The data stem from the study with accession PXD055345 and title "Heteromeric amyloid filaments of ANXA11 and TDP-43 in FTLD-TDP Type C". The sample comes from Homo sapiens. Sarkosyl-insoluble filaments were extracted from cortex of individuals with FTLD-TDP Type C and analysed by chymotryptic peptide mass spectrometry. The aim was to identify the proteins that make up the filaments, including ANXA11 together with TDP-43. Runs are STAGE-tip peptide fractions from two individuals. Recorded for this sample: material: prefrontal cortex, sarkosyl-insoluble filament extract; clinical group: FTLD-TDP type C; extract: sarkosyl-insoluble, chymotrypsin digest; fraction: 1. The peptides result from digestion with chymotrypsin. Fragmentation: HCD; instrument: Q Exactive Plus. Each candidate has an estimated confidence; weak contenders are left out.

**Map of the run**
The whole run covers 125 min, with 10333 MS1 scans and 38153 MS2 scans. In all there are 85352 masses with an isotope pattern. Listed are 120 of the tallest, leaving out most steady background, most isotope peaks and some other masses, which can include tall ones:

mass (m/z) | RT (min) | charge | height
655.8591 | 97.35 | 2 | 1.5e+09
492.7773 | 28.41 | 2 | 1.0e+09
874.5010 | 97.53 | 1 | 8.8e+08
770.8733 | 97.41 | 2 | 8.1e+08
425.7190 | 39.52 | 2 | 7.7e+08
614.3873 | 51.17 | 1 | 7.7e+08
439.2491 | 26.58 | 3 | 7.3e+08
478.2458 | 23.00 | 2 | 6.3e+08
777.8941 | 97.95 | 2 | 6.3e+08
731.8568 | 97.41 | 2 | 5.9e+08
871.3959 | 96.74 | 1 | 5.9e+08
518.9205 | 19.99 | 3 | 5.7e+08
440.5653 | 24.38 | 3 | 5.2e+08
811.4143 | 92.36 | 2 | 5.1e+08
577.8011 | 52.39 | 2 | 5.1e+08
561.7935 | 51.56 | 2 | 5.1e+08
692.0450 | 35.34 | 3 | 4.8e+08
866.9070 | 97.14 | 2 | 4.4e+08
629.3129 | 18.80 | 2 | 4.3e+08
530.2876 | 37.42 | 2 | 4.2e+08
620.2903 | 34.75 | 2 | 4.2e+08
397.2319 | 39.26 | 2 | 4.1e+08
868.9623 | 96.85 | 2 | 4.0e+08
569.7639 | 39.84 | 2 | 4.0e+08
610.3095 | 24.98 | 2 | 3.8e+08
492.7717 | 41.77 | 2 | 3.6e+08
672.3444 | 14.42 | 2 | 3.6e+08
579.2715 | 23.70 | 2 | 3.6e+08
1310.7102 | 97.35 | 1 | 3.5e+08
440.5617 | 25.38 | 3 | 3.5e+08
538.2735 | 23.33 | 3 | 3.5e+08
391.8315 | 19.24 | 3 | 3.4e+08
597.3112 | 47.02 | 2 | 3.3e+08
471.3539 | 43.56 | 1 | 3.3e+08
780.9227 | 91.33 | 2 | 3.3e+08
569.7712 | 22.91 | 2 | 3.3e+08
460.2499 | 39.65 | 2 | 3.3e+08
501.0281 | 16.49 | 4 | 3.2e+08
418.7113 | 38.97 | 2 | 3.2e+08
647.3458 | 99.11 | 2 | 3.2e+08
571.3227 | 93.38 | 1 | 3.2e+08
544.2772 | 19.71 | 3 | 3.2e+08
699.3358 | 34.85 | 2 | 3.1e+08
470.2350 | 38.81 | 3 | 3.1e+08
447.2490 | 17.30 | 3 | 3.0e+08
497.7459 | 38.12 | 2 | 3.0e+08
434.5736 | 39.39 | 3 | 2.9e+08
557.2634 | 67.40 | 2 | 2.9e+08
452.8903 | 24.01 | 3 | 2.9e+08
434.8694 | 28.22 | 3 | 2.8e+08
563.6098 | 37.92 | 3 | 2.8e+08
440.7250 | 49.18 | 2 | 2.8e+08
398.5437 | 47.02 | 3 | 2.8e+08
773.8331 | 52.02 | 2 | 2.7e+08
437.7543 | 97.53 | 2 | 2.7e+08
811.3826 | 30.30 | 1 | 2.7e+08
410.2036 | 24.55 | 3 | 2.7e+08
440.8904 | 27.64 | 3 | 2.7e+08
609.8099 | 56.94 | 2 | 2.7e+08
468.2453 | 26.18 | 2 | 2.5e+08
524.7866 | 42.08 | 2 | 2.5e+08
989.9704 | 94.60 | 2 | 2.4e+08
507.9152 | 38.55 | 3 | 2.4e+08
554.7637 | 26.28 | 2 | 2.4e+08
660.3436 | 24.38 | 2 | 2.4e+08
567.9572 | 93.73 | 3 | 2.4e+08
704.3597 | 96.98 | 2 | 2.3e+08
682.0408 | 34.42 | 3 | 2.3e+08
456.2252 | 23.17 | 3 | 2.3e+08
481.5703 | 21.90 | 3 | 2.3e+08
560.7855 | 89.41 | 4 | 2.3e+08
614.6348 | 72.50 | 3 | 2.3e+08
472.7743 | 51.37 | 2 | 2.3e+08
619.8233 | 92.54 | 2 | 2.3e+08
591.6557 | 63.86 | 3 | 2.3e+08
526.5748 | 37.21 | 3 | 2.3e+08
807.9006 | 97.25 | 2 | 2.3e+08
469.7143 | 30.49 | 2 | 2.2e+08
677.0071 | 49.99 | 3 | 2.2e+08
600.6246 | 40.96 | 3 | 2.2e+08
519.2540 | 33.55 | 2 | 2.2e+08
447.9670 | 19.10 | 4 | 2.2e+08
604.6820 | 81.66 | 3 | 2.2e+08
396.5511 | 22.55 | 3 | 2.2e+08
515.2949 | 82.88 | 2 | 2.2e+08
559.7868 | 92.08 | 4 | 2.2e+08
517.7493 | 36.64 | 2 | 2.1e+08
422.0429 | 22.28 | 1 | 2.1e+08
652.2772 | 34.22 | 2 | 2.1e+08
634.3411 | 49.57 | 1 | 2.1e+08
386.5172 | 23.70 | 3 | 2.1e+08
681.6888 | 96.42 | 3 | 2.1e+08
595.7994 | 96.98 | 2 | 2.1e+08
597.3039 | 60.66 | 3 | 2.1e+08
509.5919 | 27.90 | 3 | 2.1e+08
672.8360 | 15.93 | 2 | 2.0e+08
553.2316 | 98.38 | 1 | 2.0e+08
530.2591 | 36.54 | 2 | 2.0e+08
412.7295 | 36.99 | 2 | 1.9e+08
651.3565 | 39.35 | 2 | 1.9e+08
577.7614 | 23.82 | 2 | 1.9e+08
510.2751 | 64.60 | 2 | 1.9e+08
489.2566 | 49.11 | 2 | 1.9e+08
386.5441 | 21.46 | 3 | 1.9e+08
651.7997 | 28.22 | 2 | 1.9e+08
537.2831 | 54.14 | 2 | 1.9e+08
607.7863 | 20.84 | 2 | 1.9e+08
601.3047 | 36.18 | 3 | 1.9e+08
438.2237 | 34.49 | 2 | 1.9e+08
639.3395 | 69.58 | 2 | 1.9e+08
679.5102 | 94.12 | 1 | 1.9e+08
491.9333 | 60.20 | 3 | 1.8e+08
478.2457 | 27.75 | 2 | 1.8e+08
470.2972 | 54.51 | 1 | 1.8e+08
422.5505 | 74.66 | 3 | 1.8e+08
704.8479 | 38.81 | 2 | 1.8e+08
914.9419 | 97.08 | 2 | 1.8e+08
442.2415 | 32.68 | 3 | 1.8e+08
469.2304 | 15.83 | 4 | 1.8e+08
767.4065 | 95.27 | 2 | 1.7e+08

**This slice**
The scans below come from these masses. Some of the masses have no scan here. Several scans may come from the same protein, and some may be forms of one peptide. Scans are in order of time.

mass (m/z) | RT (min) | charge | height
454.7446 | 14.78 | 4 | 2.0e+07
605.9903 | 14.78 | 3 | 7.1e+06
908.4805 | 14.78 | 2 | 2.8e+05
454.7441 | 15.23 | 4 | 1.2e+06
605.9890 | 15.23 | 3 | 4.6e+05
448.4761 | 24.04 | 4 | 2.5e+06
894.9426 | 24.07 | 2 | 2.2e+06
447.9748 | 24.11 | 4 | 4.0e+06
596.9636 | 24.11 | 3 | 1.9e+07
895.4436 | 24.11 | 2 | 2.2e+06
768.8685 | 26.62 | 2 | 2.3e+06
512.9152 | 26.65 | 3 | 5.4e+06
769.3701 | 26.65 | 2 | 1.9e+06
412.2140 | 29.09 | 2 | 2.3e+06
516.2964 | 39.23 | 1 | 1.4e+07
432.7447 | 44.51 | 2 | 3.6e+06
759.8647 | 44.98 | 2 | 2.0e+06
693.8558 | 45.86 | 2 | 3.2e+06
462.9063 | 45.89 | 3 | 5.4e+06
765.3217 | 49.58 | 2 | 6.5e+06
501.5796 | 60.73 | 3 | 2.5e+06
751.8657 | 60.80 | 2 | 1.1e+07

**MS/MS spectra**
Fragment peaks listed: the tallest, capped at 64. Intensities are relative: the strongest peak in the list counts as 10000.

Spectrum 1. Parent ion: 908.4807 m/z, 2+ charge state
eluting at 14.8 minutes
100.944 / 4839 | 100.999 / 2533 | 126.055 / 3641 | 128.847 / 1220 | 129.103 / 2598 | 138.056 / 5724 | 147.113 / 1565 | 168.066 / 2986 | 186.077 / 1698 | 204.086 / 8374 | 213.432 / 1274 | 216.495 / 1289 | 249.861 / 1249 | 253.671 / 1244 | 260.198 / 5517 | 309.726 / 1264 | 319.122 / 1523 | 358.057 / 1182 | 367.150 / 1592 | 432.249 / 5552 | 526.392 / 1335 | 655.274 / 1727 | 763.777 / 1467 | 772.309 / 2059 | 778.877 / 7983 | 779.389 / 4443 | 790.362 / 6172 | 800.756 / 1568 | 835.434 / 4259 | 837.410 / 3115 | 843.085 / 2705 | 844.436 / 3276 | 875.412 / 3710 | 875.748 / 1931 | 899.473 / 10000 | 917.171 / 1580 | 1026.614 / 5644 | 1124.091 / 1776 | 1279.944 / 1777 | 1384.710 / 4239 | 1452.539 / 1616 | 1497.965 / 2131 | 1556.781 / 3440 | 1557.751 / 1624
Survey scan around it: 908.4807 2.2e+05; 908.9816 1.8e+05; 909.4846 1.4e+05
Likeliest peptide: RIKKSIQGDGEGDGDLK, probability 0.90
Protein: Beta-soluble NSF attachment protein (NAPB, Q9H115)
Peak annotations: {"147.113": "y1 +K", "260.198": "y2 +L", "432.249": "y4 +GD", "790.362": "y8", "526.392": "b4", "1026.614": "b9", "1384.710": "b13", "1556.781": "b15 +GD", "778.877": "b15++", "835.434": "b16++ +L", "129.103": "y1-H2O", "899.473": "precursor-H2O++"}

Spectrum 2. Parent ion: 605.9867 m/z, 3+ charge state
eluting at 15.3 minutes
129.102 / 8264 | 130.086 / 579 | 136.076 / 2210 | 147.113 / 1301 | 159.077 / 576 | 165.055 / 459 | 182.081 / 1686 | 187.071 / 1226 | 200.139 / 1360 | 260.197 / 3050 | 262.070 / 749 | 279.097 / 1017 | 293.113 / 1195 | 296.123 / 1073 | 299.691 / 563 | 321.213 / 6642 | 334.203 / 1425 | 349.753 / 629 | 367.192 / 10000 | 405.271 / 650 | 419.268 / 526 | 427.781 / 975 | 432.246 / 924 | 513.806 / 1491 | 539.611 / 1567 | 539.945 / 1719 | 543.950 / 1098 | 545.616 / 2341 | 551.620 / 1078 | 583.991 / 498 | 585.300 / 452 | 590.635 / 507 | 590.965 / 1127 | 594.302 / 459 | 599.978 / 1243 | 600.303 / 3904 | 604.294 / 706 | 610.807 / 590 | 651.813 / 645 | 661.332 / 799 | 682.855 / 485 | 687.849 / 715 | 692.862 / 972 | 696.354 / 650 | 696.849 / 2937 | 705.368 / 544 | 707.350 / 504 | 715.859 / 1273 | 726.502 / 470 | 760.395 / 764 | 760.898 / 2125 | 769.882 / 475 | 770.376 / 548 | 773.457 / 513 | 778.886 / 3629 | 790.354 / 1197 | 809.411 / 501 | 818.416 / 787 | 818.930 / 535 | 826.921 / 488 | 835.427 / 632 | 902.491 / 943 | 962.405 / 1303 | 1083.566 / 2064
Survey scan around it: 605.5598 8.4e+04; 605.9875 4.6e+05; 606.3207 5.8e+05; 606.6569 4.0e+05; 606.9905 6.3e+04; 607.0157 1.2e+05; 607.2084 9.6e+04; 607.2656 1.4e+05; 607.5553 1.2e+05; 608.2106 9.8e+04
The same neutral mass as scan 1, in a different charge state and at about the same time. The peaks in common include that scan's b15++, b16++, y1, y2, y4 and y8.
Likeliest peptide: RIKKSIQGDGEGDGDLK, probability 0.90
Protein: Beta-soluble NSF attachment protein (NAPB, Q9H115)
Peak annotations: {"147.113": "y1 +K", "260.197": "y2 +L", "432.246": "y4 +GD", "604.294": "y6 +GD", "790.354": "y8 +GE", "962.405": "y10 +GD", "726.502": "b6", "427.781": "b7++ +Q", "513.806": "b9++ +GD", "692.862": "b13++", "778.886": "b15++ +GD", "835.427": "b16++ +L", "129.102": "y1-H2O", "130.086": "y1-NH3", "419.268": "b7-NH3++", "769.882": "b15-H2O++", "770.376": "b15-NH3++", "826.921": "b16-NH3++"}

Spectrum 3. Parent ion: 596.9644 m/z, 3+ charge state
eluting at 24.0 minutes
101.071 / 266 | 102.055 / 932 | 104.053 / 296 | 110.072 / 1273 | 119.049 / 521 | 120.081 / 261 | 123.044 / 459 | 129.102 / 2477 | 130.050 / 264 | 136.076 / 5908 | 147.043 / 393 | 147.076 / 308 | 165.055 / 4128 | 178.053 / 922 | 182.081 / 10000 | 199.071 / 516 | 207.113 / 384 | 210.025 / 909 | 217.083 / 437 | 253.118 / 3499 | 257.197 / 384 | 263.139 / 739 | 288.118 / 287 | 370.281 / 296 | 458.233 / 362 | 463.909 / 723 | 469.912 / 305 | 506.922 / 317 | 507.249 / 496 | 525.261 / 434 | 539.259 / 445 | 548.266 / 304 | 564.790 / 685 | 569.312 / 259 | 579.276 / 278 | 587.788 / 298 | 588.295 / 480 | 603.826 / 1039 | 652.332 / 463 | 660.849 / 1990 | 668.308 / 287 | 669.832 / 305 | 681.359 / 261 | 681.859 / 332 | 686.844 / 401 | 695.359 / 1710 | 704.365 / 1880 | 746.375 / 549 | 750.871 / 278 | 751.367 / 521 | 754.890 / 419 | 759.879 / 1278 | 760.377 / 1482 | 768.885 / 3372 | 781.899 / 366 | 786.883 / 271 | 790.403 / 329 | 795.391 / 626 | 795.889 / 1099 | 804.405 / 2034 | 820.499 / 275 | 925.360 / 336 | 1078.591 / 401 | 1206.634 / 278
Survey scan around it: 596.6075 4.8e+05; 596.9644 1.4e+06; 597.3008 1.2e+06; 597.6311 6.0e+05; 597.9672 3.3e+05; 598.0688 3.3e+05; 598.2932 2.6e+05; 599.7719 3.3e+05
Likeliest peptide: KKLLEAHEEQNSEAY, probability 0.99
Protein: Beta-soluble NSF attachment protein (NAPB, Q9H115)
Peak annotations: {"182.081": "y1 +Y", "253.118": "y2 +A", "257.197": "b2 +KK", "129.102": "b2++", "370.281": "b3 +L", "820.499": "b7", "1078.591": "b9 +EE", "603.826": "b10++ +Q", "660.849": "b11++ +N", "704.365": "b12++ +S", "768.885": "b13++ +E", "804.405": "b14++ +A", "652.332": "b11-NH3++", "695.359": "b12-H2O++", "759.879": "b13-H2O++", "760.377": "b13-NH3++", "795.391": "b14-H2O++", "795.889": "b14-NH3++", "199.071": "int(SE-H2O)", "217.083": "int(SE)", "288.118": "int(SEA)", "101.071": "immonium Q", "102.055": "immonium E", "110.072": "immonium H", "136.076": "immonium Y"}

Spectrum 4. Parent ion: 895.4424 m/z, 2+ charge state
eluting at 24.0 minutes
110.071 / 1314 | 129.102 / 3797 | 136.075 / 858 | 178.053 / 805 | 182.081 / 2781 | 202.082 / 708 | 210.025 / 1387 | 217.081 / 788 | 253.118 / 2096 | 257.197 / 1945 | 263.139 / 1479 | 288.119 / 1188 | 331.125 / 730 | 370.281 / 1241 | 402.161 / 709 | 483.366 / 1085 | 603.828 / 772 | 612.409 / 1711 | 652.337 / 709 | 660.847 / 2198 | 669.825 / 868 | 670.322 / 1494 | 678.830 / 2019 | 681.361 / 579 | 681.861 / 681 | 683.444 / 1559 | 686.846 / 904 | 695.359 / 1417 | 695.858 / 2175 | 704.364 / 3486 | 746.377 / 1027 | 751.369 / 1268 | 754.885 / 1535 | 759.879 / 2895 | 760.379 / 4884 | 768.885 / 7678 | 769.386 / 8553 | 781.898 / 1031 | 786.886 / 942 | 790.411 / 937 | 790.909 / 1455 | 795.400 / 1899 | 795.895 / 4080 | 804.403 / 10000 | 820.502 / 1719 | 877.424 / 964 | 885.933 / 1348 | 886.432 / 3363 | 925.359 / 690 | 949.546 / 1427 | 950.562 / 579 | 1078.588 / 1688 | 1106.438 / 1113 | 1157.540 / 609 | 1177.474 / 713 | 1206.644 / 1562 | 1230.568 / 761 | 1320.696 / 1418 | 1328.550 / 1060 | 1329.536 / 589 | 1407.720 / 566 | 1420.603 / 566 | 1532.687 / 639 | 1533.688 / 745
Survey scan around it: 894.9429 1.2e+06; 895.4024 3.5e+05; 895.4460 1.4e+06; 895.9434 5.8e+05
Likeliest peptide: KKLLEAHEEQNSEAY isolated at M+1, probability 0.99
Protein: Beta-soluble NSF attachment protein (NAPB, Q9H115)
Peak annotations: {"182.081": "y1 +Y", "253.118": "y2 +A", "1106.438": "y9", "1177.474": "y10 +A", "1532.687": "y13 +LLE", "257.197": "b2 +KK", "370.281": "b3 +L", "483.366": "b4 +L", "612.409": "b5 +E", "683.444": "b6 +A", "820.502": "b7 +H", "949.546": "b8 +E", "1078.588": "b9 +E", "1206.644": "b10 +Q", "603.828": "b10++", "1320.696": "b11 +N", "660.847": "b11++", "1407.720": "b12 +S", "704.364": "b12++", "768.885": "b13++ +E", "804.403": "b14++ +A", "652.337": "b11-NH3++", "695.359": "b12-H2O++", "695.858": "b12-NH3++", "759.879": "b13-H2O++", "760.379": "b13-NH3++", "795.400": "b14-H2O++", "795.895": "b14-NH3++", "885.933": "precursor-H2O++", "886.432": "precursor-NH3++", "202.082": "int(NS)", "217.081": "int(SE)", "288.119": "int(SEA)", "331.125": "int(NSE)", "402.161": "int(NSEA)", "110.071": "immonium H", "136.075": "immonium Y", "769.386": "b13++ isotope", "1533.688": "y13 isotope"}

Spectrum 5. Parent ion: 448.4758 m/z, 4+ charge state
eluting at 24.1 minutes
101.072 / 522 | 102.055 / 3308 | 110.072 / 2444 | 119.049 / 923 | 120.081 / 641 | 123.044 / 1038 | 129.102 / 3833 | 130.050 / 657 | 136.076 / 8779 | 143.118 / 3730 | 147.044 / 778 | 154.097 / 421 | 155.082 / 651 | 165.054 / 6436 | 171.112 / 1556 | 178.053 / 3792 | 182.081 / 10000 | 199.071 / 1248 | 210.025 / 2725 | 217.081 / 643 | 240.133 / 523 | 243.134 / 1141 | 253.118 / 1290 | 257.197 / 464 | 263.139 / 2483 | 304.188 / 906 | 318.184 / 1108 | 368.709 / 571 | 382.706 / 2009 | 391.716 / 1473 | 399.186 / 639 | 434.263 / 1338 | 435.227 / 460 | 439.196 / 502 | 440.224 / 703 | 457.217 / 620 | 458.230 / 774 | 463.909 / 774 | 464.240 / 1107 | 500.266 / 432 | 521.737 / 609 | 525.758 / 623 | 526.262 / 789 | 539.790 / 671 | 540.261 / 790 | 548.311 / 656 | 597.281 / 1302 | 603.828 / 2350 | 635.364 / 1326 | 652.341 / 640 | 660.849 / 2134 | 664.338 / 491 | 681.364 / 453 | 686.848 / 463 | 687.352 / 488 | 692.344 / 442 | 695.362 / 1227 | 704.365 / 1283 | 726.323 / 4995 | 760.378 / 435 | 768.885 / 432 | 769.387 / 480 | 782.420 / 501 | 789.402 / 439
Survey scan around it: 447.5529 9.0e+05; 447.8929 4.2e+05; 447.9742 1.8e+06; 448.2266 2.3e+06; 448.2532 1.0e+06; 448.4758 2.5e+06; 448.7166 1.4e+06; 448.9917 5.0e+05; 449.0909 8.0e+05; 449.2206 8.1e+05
Likeliest peptide: KKLLEAHEEQNSEAY isolated at M+2, probability 0.99
Protein: Beta-soluble NSF attachment protein (NAPB, Q9H115)
Peak annotations: {"182.081": "y1 +Y", "253.118": "y2 +A", "257.197": "b2 +KK", "129.102": "b2++", "603.828": "b10++", "660.849": "b11++ +N", "704.365": "b12++ +S", "768.885": "b13++ +E", "652.341": "b11-NH3++", "695.362": "b12-H2O++", "760.378": "b13-NH3++", "101.072": "immonium Q", "102.055": "immonium E", "110.072": "immonium H", "136.076": "immonium Y", "769.387": "b13++ isotope"}

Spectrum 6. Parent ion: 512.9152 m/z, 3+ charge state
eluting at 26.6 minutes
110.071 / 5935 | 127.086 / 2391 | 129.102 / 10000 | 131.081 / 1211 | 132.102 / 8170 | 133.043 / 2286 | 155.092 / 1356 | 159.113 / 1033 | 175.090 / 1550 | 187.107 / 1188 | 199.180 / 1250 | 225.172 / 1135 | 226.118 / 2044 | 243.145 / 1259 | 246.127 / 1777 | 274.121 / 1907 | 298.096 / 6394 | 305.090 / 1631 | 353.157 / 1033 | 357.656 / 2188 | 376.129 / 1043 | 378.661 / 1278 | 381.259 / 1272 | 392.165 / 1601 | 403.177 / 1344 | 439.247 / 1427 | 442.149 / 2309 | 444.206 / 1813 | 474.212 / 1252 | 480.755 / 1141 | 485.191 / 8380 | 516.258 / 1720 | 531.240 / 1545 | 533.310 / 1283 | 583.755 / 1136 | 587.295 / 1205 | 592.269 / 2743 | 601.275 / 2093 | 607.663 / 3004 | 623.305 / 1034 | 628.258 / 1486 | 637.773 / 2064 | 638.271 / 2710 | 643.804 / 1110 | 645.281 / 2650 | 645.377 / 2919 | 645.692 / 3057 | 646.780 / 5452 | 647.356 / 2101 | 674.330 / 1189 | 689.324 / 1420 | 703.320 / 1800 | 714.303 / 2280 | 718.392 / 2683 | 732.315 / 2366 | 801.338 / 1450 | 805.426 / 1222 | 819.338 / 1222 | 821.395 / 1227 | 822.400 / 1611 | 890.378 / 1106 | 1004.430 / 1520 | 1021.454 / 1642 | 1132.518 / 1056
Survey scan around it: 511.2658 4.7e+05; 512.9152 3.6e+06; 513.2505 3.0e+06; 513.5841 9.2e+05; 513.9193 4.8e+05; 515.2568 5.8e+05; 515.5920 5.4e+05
Likeliest peptide: KGEESNSSANKC[Carbamidomethyl]LL, probability 0.99
Protein: Beta-soluble NSF attachment protein (NAPB, Q9H115) (or a close relative)
Peak annotations: {"132.102": "y1 +L", "533.310": "y4 +KC[Carbamidomethyl]L", "647.356": "y5 +N", "718.392": "y6 +A", "805.426": "y7 +S", "444.206": "b4", "531.240": "b5 +S", "645.281": "b6 +N", "732.315": "b7 +S", "819.338": "b8 +S", "890.378": "b9 +A", "1004.430": "b10 +N", "1132.518": "b11 +K", "646.780": "b12++ +C[Carbamidomethyl]", "703.320": "b13++ +L", "628.258": "b6-NH3", "714.303": "b7-H2O", "357.656": "b7-H2O++", "801.338": "b8-H2O", "637.773": "b12-H2O++", "638.271": "b12-NH3++", "403.177": "int(NKC[Carbamidomethyl])", "474.212": "int(ANKC[Carbamidomethyl])", "516.258": "int(NKC[Carbamidomethyl]L)", "133.043": "immonium C(cam)"}

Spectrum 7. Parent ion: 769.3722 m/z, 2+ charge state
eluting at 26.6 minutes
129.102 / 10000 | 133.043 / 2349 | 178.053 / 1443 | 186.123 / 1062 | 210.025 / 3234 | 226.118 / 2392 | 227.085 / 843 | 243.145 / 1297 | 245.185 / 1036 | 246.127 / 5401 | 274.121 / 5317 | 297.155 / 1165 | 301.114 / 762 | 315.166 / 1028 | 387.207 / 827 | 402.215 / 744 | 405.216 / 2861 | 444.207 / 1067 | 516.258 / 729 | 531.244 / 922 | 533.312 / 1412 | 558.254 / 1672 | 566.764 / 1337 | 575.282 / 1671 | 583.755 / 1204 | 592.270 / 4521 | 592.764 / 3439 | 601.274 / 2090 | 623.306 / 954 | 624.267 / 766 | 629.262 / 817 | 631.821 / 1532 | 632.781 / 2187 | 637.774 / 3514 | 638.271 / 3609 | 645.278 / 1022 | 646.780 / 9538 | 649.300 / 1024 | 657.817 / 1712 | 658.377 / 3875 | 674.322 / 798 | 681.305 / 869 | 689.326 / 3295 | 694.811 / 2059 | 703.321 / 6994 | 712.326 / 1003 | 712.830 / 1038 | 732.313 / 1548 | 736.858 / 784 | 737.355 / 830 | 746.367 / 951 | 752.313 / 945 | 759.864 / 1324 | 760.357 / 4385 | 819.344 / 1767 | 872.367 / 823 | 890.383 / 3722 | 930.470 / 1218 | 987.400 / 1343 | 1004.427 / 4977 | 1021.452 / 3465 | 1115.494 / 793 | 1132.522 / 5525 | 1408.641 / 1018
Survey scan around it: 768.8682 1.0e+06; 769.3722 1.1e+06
Likeliest peptide: KGEESNSSANKC[Carbamidomethyl]LL isolated at M+1, probability 0.99
Protein: Beta-soluble NSF attachment protein (NAPB, Q9H115) (or a close relative)
Peak annotations: {"245.185": "y2 +LL", "405.216": "y3 +C[Carbamidomethyl]", "533.312": "y4 +K", "1408.641": "y13", "186.123": "b2 +KG", "315.166": "b3 +E", "444.207": "b4 +E", "531.244": "b5 +S", "645.278": "b6 +N", "732.313": "b7 +S", "819.344": "b8 +S", "890.383": "b9 +A", "1004.427": "b10 +N", "1132.522": "b11 +K", "566.764": "b11++", "646.780": "b12++ +C[Carbamidomethyl]", "703.321": "b13++ +L", "387.207": "y3-H2O", "297.155": "b3-H2O", "872.367": "b9-H2O", "987.400": "b10-NH3", "1115.494": "b11-NH3", "558.254": "b11-NH3++", "637.774": "b12-H2O++", "638.271": "b12-NH3++", "694.811": "b13-NH3++", "759.864": "precursor-H2O++", "760.357": "precursor-NH3++", "243.145": "int(NK)", "246.127": "int(C[Carbamidomethyl]L-CO)", "274.121": "int(C[Carbamidomethyl]L)", "402.215": "int(KC[Carbamidomethyl]L)", "516.258": "int(NKC[Carbamidomethyl]L)", "133.043": "immonium C(cam)"}

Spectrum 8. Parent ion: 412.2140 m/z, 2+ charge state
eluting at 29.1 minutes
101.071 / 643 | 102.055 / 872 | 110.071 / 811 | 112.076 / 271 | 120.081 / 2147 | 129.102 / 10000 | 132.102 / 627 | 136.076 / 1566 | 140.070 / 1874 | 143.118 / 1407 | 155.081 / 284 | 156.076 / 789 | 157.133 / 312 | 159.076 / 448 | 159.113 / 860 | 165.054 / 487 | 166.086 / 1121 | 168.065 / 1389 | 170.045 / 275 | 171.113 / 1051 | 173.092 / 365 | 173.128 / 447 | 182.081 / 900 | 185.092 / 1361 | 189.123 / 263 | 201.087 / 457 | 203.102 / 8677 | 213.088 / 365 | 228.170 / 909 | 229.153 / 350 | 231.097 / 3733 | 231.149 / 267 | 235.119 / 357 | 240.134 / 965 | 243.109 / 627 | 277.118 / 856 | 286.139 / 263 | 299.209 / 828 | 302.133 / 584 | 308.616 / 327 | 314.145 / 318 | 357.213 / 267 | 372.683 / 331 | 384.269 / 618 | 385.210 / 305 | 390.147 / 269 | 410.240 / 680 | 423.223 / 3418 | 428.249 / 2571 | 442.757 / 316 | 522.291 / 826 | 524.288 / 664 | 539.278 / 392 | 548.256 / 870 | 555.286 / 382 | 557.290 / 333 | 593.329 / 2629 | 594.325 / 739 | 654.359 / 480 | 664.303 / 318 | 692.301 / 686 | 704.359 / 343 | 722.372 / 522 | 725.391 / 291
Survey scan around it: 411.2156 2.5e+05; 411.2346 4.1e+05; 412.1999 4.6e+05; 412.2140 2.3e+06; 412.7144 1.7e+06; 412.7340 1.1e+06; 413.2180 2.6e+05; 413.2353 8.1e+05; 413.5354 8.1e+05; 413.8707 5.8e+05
Likeliest peptide: TEAVKEF, probability 0.99
Protein: Beta-soluble NSF attachment protein (NAPB, Q9H115)
Peak annotations: {"166.086": "y1 +F", "423.223": "y3 +KE", "522.291": "y4 +V", "593.329": "y5 +A", "722.372": "y6 +E", "231.097": "b2 +TE", "302.133": "b3 +A", "277.118": "y2-H2O", "704.359": "y6-H2O", "213.088": "b2-H2O", "203.102": "a2", "299.209": "int(AVK)", "357.213": "int(VKE)", "428.249": "int(EAVK)", "102.055": "immonium E", "120.081": "immonium F"}

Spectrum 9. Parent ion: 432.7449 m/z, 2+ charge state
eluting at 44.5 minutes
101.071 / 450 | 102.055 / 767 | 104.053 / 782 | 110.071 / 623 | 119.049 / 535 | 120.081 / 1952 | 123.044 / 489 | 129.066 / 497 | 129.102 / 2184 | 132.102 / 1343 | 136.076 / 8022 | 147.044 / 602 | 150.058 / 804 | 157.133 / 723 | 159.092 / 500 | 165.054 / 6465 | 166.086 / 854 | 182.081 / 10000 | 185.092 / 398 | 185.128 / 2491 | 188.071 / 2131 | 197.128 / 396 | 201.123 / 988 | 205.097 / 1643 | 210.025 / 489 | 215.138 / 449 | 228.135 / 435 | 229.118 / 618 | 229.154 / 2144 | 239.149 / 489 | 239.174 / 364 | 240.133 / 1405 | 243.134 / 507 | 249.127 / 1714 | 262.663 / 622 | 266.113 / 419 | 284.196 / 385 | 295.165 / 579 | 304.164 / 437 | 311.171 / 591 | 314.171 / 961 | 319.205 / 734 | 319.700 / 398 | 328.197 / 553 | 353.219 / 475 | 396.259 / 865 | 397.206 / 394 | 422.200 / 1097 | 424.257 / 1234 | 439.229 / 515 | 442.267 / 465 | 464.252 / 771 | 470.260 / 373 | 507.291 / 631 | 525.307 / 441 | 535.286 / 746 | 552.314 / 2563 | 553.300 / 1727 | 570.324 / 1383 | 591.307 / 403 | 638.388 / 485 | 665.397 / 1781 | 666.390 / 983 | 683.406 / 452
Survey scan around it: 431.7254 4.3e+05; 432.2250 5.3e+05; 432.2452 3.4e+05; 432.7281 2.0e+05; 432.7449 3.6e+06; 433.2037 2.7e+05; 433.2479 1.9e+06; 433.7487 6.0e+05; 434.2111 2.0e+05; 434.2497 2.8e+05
Likeliest peptide: QKAIEIY, probability 0.45
Protein: Beta-soluble NSF attachment protein (NAPB, Q9H115), if the peptide is right
Peak annotations: {"182.081": "y1 +Y", "295.165": "y2 +I", "328.197": "b3 +QKA", "570.324": "b5 +IE", "683.406": "b6 +I", "239.149": "b2-H2O", "240.133": "b2-NH3", "311.171": "b3-NH3", "424.257": "b4-NH3", "552.314": "b5-H2O", "553.300": "b5-NH3", "665.397": "b6-H2O", "101.071": "a1", "157.133": "int(AI-CO)", "185.128": "int(AI)", "215.138": "int(IE-CO)", "243.134": "int(IE)", "314.171": "int(AIE)", "442.267": "int(KAIE)", "102.055": "immonium E", "136.076": "immonium Y"}

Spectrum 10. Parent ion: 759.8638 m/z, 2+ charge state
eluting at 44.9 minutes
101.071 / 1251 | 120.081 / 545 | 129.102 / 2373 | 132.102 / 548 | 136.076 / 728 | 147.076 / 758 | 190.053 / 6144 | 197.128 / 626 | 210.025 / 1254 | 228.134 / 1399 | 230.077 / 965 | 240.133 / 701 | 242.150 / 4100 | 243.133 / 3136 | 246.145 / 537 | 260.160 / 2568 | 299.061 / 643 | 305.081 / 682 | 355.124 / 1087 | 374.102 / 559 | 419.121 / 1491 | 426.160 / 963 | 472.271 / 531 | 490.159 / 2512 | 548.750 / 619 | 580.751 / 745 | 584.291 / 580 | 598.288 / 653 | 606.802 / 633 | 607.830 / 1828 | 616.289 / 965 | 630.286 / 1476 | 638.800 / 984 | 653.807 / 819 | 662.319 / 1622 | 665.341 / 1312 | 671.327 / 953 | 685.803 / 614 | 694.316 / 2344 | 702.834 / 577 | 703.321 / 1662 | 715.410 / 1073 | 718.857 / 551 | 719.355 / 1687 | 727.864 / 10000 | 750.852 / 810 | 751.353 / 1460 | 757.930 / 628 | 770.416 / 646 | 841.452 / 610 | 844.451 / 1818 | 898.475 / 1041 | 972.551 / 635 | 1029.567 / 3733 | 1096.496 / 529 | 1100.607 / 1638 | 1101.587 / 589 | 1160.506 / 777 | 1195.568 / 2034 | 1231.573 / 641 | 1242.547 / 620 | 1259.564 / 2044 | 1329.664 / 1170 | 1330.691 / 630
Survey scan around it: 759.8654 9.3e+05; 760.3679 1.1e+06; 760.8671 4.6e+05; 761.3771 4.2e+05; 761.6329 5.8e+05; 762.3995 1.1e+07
Likeliest peptide: [Acetyl]-M[Oxidation]DNAGKEREAVQL, probability 0.99
Protein: Beta-soluble NSF attachment protein (NAPB, Q9H115)
Peak annotations: {"132.102": "y1 +L", "260.160": "y2 +Q", "715.410": "y6", "844.451": "y7 +E", "972.551": "y8 +K", "1029.567": "y9 +G", "1100.607": "y10 +A", "607.830": "y11++ +N", "1329.664": "y12 +D", "665.341": "y12++", "190.053": "b1 +[Acetyl]-M[Oxidation]", "305.081": "b2 +D", "419.121": "b3 +N", "490.159": "b4 +A", "1160.506": "b10", "580.751": "b10++", "1259.564": "b11 +V", "630.286": "b11++", "694.316": "b12++ +Q", "242.150": "y2-H2O", "243.133": "y2-NH3", "355.124": "b3-CH4SO", "426.160": "b4-CH4SO", "1096.496": "b10-CH4SO", "1195.568": "b11-CH4SO", "1242.547": "b11-NH3", "685.803": "b12-NH3++", "1231.573": "a11", "727.864": "precursor-CH4SO++", "750.852": "precursor-H2O++", "751.353": "precursor-NH3++", "228.134": "int(VQ)", "230.077": "int(DN)", "101.071": "immonium Q"}

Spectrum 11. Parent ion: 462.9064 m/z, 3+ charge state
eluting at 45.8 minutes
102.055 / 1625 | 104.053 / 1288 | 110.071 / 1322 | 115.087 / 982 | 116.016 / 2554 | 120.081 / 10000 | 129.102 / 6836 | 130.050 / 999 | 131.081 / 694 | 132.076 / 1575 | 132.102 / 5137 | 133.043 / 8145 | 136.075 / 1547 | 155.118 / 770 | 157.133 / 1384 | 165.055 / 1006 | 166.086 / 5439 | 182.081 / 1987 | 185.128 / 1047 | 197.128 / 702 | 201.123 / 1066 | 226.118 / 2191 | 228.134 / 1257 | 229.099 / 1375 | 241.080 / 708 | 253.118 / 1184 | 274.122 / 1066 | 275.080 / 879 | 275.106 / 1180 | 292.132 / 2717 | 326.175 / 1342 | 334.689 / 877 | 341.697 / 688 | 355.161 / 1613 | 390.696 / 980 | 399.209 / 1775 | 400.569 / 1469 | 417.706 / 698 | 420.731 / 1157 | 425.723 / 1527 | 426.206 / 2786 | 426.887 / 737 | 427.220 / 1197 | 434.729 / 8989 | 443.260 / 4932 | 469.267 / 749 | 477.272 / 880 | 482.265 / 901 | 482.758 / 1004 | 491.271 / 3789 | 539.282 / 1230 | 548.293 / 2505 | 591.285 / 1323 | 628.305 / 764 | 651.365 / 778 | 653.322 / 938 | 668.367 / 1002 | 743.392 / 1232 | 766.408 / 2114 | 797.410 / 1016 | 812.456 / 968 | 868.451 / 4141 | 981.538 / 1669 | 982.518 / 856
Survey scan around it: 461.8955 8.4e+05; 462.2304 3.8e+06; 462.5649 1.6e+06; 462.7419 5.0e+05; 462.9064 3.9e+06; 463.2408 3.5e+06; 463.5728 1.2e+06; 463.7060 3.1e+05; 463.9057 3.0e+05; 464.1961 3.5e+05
Likeliest peptide: KKADPQEAINC[Carbamidomethyl]L, probability 0.99
Protein: Beta-soluble NSF attachment protein (NAPB, Q9H115) (or a close relative)
Peak annotations: {"132.102": "y1 +L", "292.132": "y2 +C[Carbamidomethyl]", "129.102": "b2++ +KK", "443.260": "b4 +AD", "668.367": "b6 +PQ", "334.689": "b6++", "797.410": "b7 +E", "399.209": "b7++", "868.451": "b8 +A", "434.729": "b8++", "981.538": "b9 +I", "491.271": "b9++", "548.293": "b10++ +N", "628.305": "b11++ +C[Carbamidomethyl]", "274.122": "y2-H2O", "326.175": "b6-NH3++", "390.696": "b7-NH3++", "425.723": "b8-H2O++", "482.265": "b9-H2O++", "482.758": "b9-NH3++", "539.282": "b10-H2O++", "157.133": "int(AI-CO)", "185.128": "int(AI)", "226.118": "int(PQ)", "228.134": "int(IN)", "275.080": "int(NC[Carbamidomethyl])", "355.161": "int(PQE)", "653.322": "int(PQEAIN)", "102.055": "immonium E", "133.043": "immonium C(cam)"}

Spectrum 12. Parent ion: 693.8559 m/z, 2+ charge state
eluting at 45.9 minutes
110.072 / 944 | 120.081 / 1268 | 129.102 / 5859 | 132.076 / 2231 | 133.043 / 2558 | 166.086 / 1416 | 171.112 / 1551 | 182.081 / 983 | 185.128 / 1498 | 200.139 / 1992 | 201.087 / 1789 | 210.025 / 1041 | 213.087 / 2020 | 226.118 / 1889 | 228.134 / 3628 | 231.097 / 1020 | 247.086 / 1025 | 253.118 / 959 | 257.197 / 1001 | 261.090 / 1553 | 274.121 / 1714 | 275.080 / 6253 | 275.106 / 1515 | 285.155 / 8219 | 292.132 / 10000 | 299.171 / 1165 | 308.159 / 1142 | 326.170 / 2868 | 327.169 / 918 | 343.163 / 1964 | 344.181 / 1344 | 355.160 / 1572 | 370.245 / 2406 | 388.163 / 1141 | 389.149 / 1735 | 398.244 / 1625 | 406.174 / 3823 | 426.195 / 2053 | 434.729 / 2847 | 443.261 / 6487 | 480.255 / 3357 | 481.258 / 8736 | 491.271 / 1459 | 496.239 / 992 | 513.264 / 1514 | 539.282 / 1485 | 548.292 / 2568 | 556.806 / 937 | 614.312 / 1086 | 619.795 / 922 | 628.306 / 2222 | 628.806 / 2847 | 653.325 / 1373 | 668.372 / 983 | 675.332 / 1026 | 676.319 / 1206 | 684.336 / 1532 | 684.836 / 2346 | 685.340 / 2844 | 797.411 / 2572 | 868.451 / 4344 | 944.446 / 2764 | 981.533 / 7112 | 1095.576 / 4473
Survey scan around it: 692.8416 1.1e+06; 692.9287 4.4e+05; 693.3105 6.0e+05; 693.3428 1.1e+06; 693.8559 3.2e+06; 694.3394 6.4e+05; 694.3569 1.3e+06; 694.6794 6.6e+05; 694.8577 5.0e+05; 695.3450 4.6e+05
The same neutral mass as scan 11, at another charge and at about the same time. The peaks in common include scan 11's b7, b8, b8++, b9, b9++, b10++, b11++ and y2.
Likeliest peptide: KKADPQEAINC[Carbamidomethyl]L, probability 0.99
Protein: Beta-soluble NSF attachment protein (NAPB, Q9H115) (or a close relative)
Peak annotations: {"292.132": "y2 +C[Carbamidomethyl]L", "406.174": "y3 +N", "944.446": "y8", "257.197": "b2 +KK", "443.261": "b4 +AD", "668.372": "b6 +PQ", "797.411": "b7 +E", "868.451": "b8 +A", "434.729": "b8++", "981.533": "b9 +I", "491.271": "b9++", "1095.576": "b10 +N", "548.292": "b10++", "628.306": "b11++ +C[Carbamidomethyl]", "274.121": "y2-H2O", "388.163": "y3-H2O", "389.149": "y3-NH3", "539.282": "b10-H2O++", "619.795": "b11-NH3++", "685.340": "precursor-NH3++", "299.171": "int(AIN)", "355.160": "int(PQE)", "426.195": "int(PQEA)", "653.325": "int(PQEAIN)", "133.043": "immonium C(cam)", "628.806": "b11++ isotope"}

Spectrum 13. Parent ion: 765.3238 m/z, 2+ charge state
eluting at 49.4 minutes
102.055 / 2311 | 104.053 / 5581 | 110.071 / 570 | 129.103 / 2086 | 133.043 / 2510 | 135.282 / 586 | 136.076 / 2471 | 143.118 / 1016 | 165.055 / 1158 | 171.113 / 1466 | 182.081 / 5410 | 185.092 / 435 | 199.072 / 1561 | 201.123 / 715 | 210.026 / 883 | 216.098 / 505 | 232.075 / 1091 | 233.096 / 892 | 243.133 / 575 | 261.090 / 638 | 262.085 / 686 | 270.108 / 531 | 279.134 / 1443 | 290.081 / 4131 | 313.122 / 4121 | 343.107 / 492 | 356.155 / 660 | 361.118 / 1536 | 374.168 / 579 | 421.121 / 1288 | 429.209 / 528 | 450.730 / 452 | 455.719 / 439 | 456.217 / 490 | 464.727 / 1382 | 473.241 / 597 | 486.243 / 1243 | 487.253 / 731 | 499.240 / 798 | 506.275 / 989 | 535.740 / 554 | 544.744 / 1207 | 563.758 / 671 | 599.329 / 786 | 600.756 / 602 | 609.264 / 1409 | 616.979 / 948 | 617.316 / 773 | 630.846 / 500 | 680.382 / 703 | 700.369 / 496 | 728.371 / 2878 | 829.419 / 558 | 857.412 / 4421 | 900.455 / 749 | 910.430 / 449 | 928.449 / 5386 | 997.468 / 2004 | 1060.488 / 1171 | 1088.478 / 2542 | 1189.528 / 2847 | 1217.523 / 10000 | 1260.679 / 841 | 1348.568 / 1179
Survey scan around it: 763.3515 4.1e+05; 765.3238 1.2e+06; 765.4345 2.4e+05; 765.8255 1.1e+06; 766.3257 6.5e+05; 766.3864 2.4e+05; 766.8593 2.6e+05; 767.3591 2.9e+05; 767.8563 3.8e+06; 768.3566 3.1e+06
Likeliest peptide: GGNTRIEEAC[Carbamidomethyl]EMY, probability 0.99
Protein: Beta-soluble NSF attachment protein (NAPB, Q9H115)
Peak annotations: {"182.081": "y1 +Y", "313.122": "y2 +M", "600.756": "y9++", "486.243": "b5", "599.329": "b6 +I", "728.371": "b7 +E", "857.412": "b8 +E", "429.209": "b8++", "928.449": "b9 +A", "464.727": "b9++", "1088.478": "b10 +C[Carbamidomethyl]", "544.744": "b10++", "1217.523": "b11 +E", "609.264": "b11++", "1348.568": "b12 +M", "910.430": "b9-H2O", "455.719": "b9-H2O++", "456.217": "b9-NH3++", "535.740": "b10-H2O++", "829.419": "a8", "900.455": "a9", "1060.488": "a10", "1189.528": "a11", "216.098": "int(NT)", "232.075": "int(AC[Carbamidomethyl])", "233.096": "int(EM-CO)", "243.133": "int(IE)", "261.090": "int(EM)", "262.085": "int(C[Carbamidomethyl]E-CO)", "290.081": "int(C[Carbamidomethyl]E)", "343.107": "int(EAC[Carbamidomethyl]-H2O)", "361.118": "int(EAC[Carbamidomethyl])", "421.121": "int(C[Carbamidomethyl]EM)", "102.055": "immonium E", "104.053": "immonium M", "133.043": "immonium C(cam)", "136.076": "immonium Y"}

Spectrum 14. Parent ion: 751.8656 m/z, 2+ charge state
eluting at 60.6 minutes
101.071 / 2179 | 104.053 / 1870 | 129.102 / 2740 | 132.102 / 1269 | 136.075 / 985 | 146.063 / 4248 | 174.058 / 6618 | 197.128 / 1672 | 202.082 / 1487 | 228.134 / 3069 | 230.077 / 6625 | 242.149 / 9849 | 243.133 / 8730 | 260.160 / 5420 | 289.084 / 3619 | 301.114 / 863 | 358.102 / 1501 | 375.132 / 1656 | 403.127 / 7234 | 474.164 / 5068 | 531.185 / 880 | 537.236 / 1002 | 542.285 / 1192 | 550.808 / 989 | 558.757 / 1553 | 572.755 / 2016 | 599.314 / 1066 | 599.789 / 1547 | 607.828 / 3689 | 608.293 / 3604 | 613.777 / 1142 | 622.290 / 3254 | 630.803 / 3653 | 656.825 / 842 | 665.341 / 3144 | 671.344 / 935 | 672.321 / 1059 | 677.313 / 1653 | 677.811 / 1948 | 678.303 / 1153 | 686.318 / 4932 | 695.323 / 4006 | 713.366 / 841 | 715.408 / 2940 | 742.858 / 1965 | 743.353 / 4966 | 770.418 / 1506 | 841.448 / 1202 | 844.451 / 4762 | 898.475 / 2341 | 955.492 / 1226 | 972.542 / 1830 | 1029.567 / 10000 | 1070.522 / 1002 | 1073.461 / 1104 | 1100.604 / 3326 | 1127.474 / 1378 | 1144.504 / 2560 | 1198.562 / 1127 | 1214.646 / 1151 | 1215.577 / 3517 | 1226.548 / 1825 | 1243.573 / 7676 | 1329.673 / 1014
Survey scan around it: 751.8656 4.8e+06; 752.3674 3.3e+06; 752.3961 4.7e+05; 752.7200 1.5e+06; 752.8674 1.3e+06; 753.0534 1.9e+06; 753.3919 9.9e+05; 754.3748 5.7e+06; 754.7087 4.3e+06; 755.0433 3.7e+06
Against scan 10, this peptide measures about 16.00 Da lighter. The peaks in common include scan 10's y6, y7, y8, y9, y10, y11++, y12 and y12++. Shifted by that mass: scan 10's b1 to 174.058, b2 to 289.084, b3 to 403.127, b4 to 474.164, b10 to 1144.504.
Likeliest peptide: [Acetyl]-MDNAGKEREAVQL, probability 0.99
Protein: Beta-soluble NSF attachment protein (NAPB, Q9H115)
Peak annotations: {"132.102": "y1 +L", "260.160": "y2 +Q", "715.408": "y6", "844.451": "y7 +E", "972.542": "y8 +K", "1029.567": "y9 +G", "1100.604": "y10 +A", "550.808": "y10++", "1214.646": "y11 +N", "607.828": "y11++", "1329.673": "y12 +D", "665.341": "y12++", "174.058": "b1 +[Acetyl]-M", "289.084": "b2 +D", "403.127": "b3 +N", "474.164": "b4 +A", "531.185": "b5 +G", "1073.461": "b9", "537.236": "b9++", "1144.504": "b10 +A", "572.755": "b10++", "1243.573": "b11 +V", "622.290": "b11++", "686.318": "b12++ +Q", "242.149": "y2-H2O", "243.133": "y2-NH3", "542.285": "y5-NH3", "599.314": "y11-NH3++", "656.825": "y12-NH3++", "1127.474": "b10-NH3", "1226.548": "b11-NH3", "613.777": "b11-NH3++", "677.313": "b12-H2O++", "677.811": "b12-NH3++", "146.063": "a1", "375.132": "a3", "1215.577": "a11", "742.858": "precursor-H2O++", "743.353": "precursor-NH3++", "202.082": "int(DN-CO)", "228.134": "int(VQ)", "230.077": "int(DN)", "301.114": "int(DNA)", "101.071": "immonium Q", "104.053": "immonium M"}

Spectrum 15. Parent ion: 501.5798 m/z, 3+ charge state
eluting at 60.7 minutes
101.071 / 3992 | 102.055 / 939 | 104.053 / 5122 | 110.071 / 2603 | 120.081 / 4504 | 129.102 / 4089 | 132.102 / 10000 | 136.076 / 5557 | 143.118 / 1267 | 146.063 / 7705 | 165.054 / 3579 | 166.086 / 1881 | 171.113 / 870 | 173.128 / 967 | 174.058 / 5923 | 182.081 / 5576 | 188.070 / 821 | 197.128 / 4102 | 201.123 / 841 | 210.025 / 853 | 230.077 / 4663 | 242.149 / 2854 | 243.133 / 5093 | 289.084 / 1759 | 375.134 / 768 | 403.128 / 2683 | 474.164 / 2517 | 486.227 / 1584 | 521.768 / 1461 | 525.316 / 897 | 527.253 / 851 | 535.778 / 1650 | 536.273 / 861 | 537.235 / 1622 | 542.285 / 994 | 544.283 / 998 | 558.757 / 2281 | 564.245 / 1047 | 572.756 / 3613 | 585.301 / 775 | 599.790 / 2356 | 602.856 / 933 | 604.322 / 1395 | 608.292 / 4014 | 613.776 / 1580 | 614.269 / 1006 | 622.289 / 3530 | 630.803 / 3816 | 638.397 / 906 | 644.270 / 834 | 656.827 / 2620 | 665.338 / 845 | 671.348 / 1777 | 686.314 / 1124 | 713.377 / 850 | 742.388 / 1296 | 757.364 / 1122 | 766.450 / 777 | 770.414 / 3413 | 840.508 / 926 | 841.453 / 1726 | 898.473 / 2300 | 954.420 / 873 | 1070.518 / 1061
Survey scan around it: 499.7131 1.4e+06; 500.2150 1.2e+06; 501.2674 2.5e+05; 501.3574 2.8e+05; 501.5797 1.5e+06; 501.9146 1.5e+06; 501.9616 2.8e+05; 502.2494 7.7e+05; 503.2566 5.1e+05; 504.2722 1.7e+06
The same neutral mass as scan 14, at another charge and at about the same time. Shared peaks include scan 14's b3, b4, b9++, b10++, b11++, b12++, y1 and y12++.
Likeliest peptide: [Acetyl]-MDNAGKEREAVQL, probability 0.99
Protein: Beta-soluble NSF attachment protein (NAPB, Q9H115)
Peak annotations: {"132.102": "y1 +L", "665.338": "y12++", "174.058": "b1 +[Acetyl]-M", "289.084": "b2 +D", "403.128": "b3 +N", "474.164": "b4 +A", "537.235": "b9++", "572.756": "b10++ +A", "622.289": "b11++ +V", "686.314": "b12++ +Q", "242.149": "y2-H2O", "243.133": "y2-NH3", "542.285": "y5-NH3", "656.827": "y12-NH3++", "564.245": "b10-NH3++", "613.776": "b11-NH3++", "146.063": "a1", "375.134": "a3", "486.227": "int(EREA)", "101.071": "immonium Q", "102.055": "immonium E", "104.053": "immonium M"}

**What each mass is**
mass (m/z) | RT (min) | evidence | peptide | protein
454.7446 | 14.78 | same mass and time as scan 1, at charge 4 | RIKKSIQGDGEGDGDLK | NAPB
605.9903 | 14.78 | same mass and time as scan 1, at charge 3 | RIKKSIQGDGEGDGDLK | NAPB
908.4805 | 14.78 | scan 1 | RIKKSIQGDGEGDGDLK | NAPB
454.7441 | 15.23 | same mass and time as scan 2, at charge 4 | RIKKSIQGDGEGDGDLK | NAPB
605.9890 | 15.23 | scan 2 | RIKKSIQGDGEGDGDLK | NAPB
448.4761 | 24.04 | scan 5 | KKLLEAHEEQNSEAY isolated at M+2 | NAPB
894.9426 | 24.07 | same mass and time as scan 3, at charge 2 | KKLLEAHEEQNSEAY | NAPB
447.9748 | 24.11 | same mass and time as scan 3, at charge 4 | KKLLEAHEEQNSEAY | NAPB
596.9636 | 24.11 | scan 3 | KKLLEAHEEQNSEAY | NAPB
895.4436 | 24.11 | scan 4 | KKLLEAHEEQNSEAY isolated at M+1 | NAPB
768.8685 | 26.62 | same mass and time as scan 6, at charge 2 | KGEESNSSANKC[Carbamidomethyl]LL | NAPB (or a close relative)
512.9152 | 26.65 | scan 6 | KGEESNSSANKC[Carbamidomethyl]LL | NAPB (or a close relative)
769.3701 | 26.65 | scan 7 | KGEESNSSANKC[Carbamidomethyl]LL isolated at M+1 | NAPB (or a close relative)
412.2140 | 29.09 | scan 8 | TEAVKEF | NAPB
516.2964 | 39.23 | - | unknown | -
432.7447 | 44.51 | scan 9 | QKAIEIY (only a guess) | NAPB, if the peptide is right
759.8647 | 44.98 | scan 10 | [Acetyl]-M[Oxidation]DNAGKEREAVQL | NAPB
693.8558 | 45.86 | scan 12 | KKADPQEAINC[Carbamidomethyl]L | NAPB (or a close relative)
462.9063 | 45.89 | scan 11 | KKADPQEAINC[Carbamidomethyl]L | NAPB (or a close relative)
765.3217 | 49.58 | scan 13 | GGNTRIEEAC[Carbamidomethyl]EMY | NAPB
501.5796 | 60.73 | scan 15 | [Acetyl]-MDNAGKEREAVQL | NAPB
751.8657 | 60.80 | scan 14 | [Acetyl]-MDNAGKEREAVQL | NAPB

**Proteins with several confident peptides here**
- Scans 1, 2, 3, 4, 5, 6, 7, 8, 10, 11, 12, 13, 14 and 15: 7 peptides of Beta-soluble NSF attachment protein (NAPB, Q9H115). These scans cover residues 1-13, 33-45, 93-104, 153-166, 245-266 and 282-298 of its 298 residues. 2 of the peptides could also come from a close relative. Scan 9 may belong here too.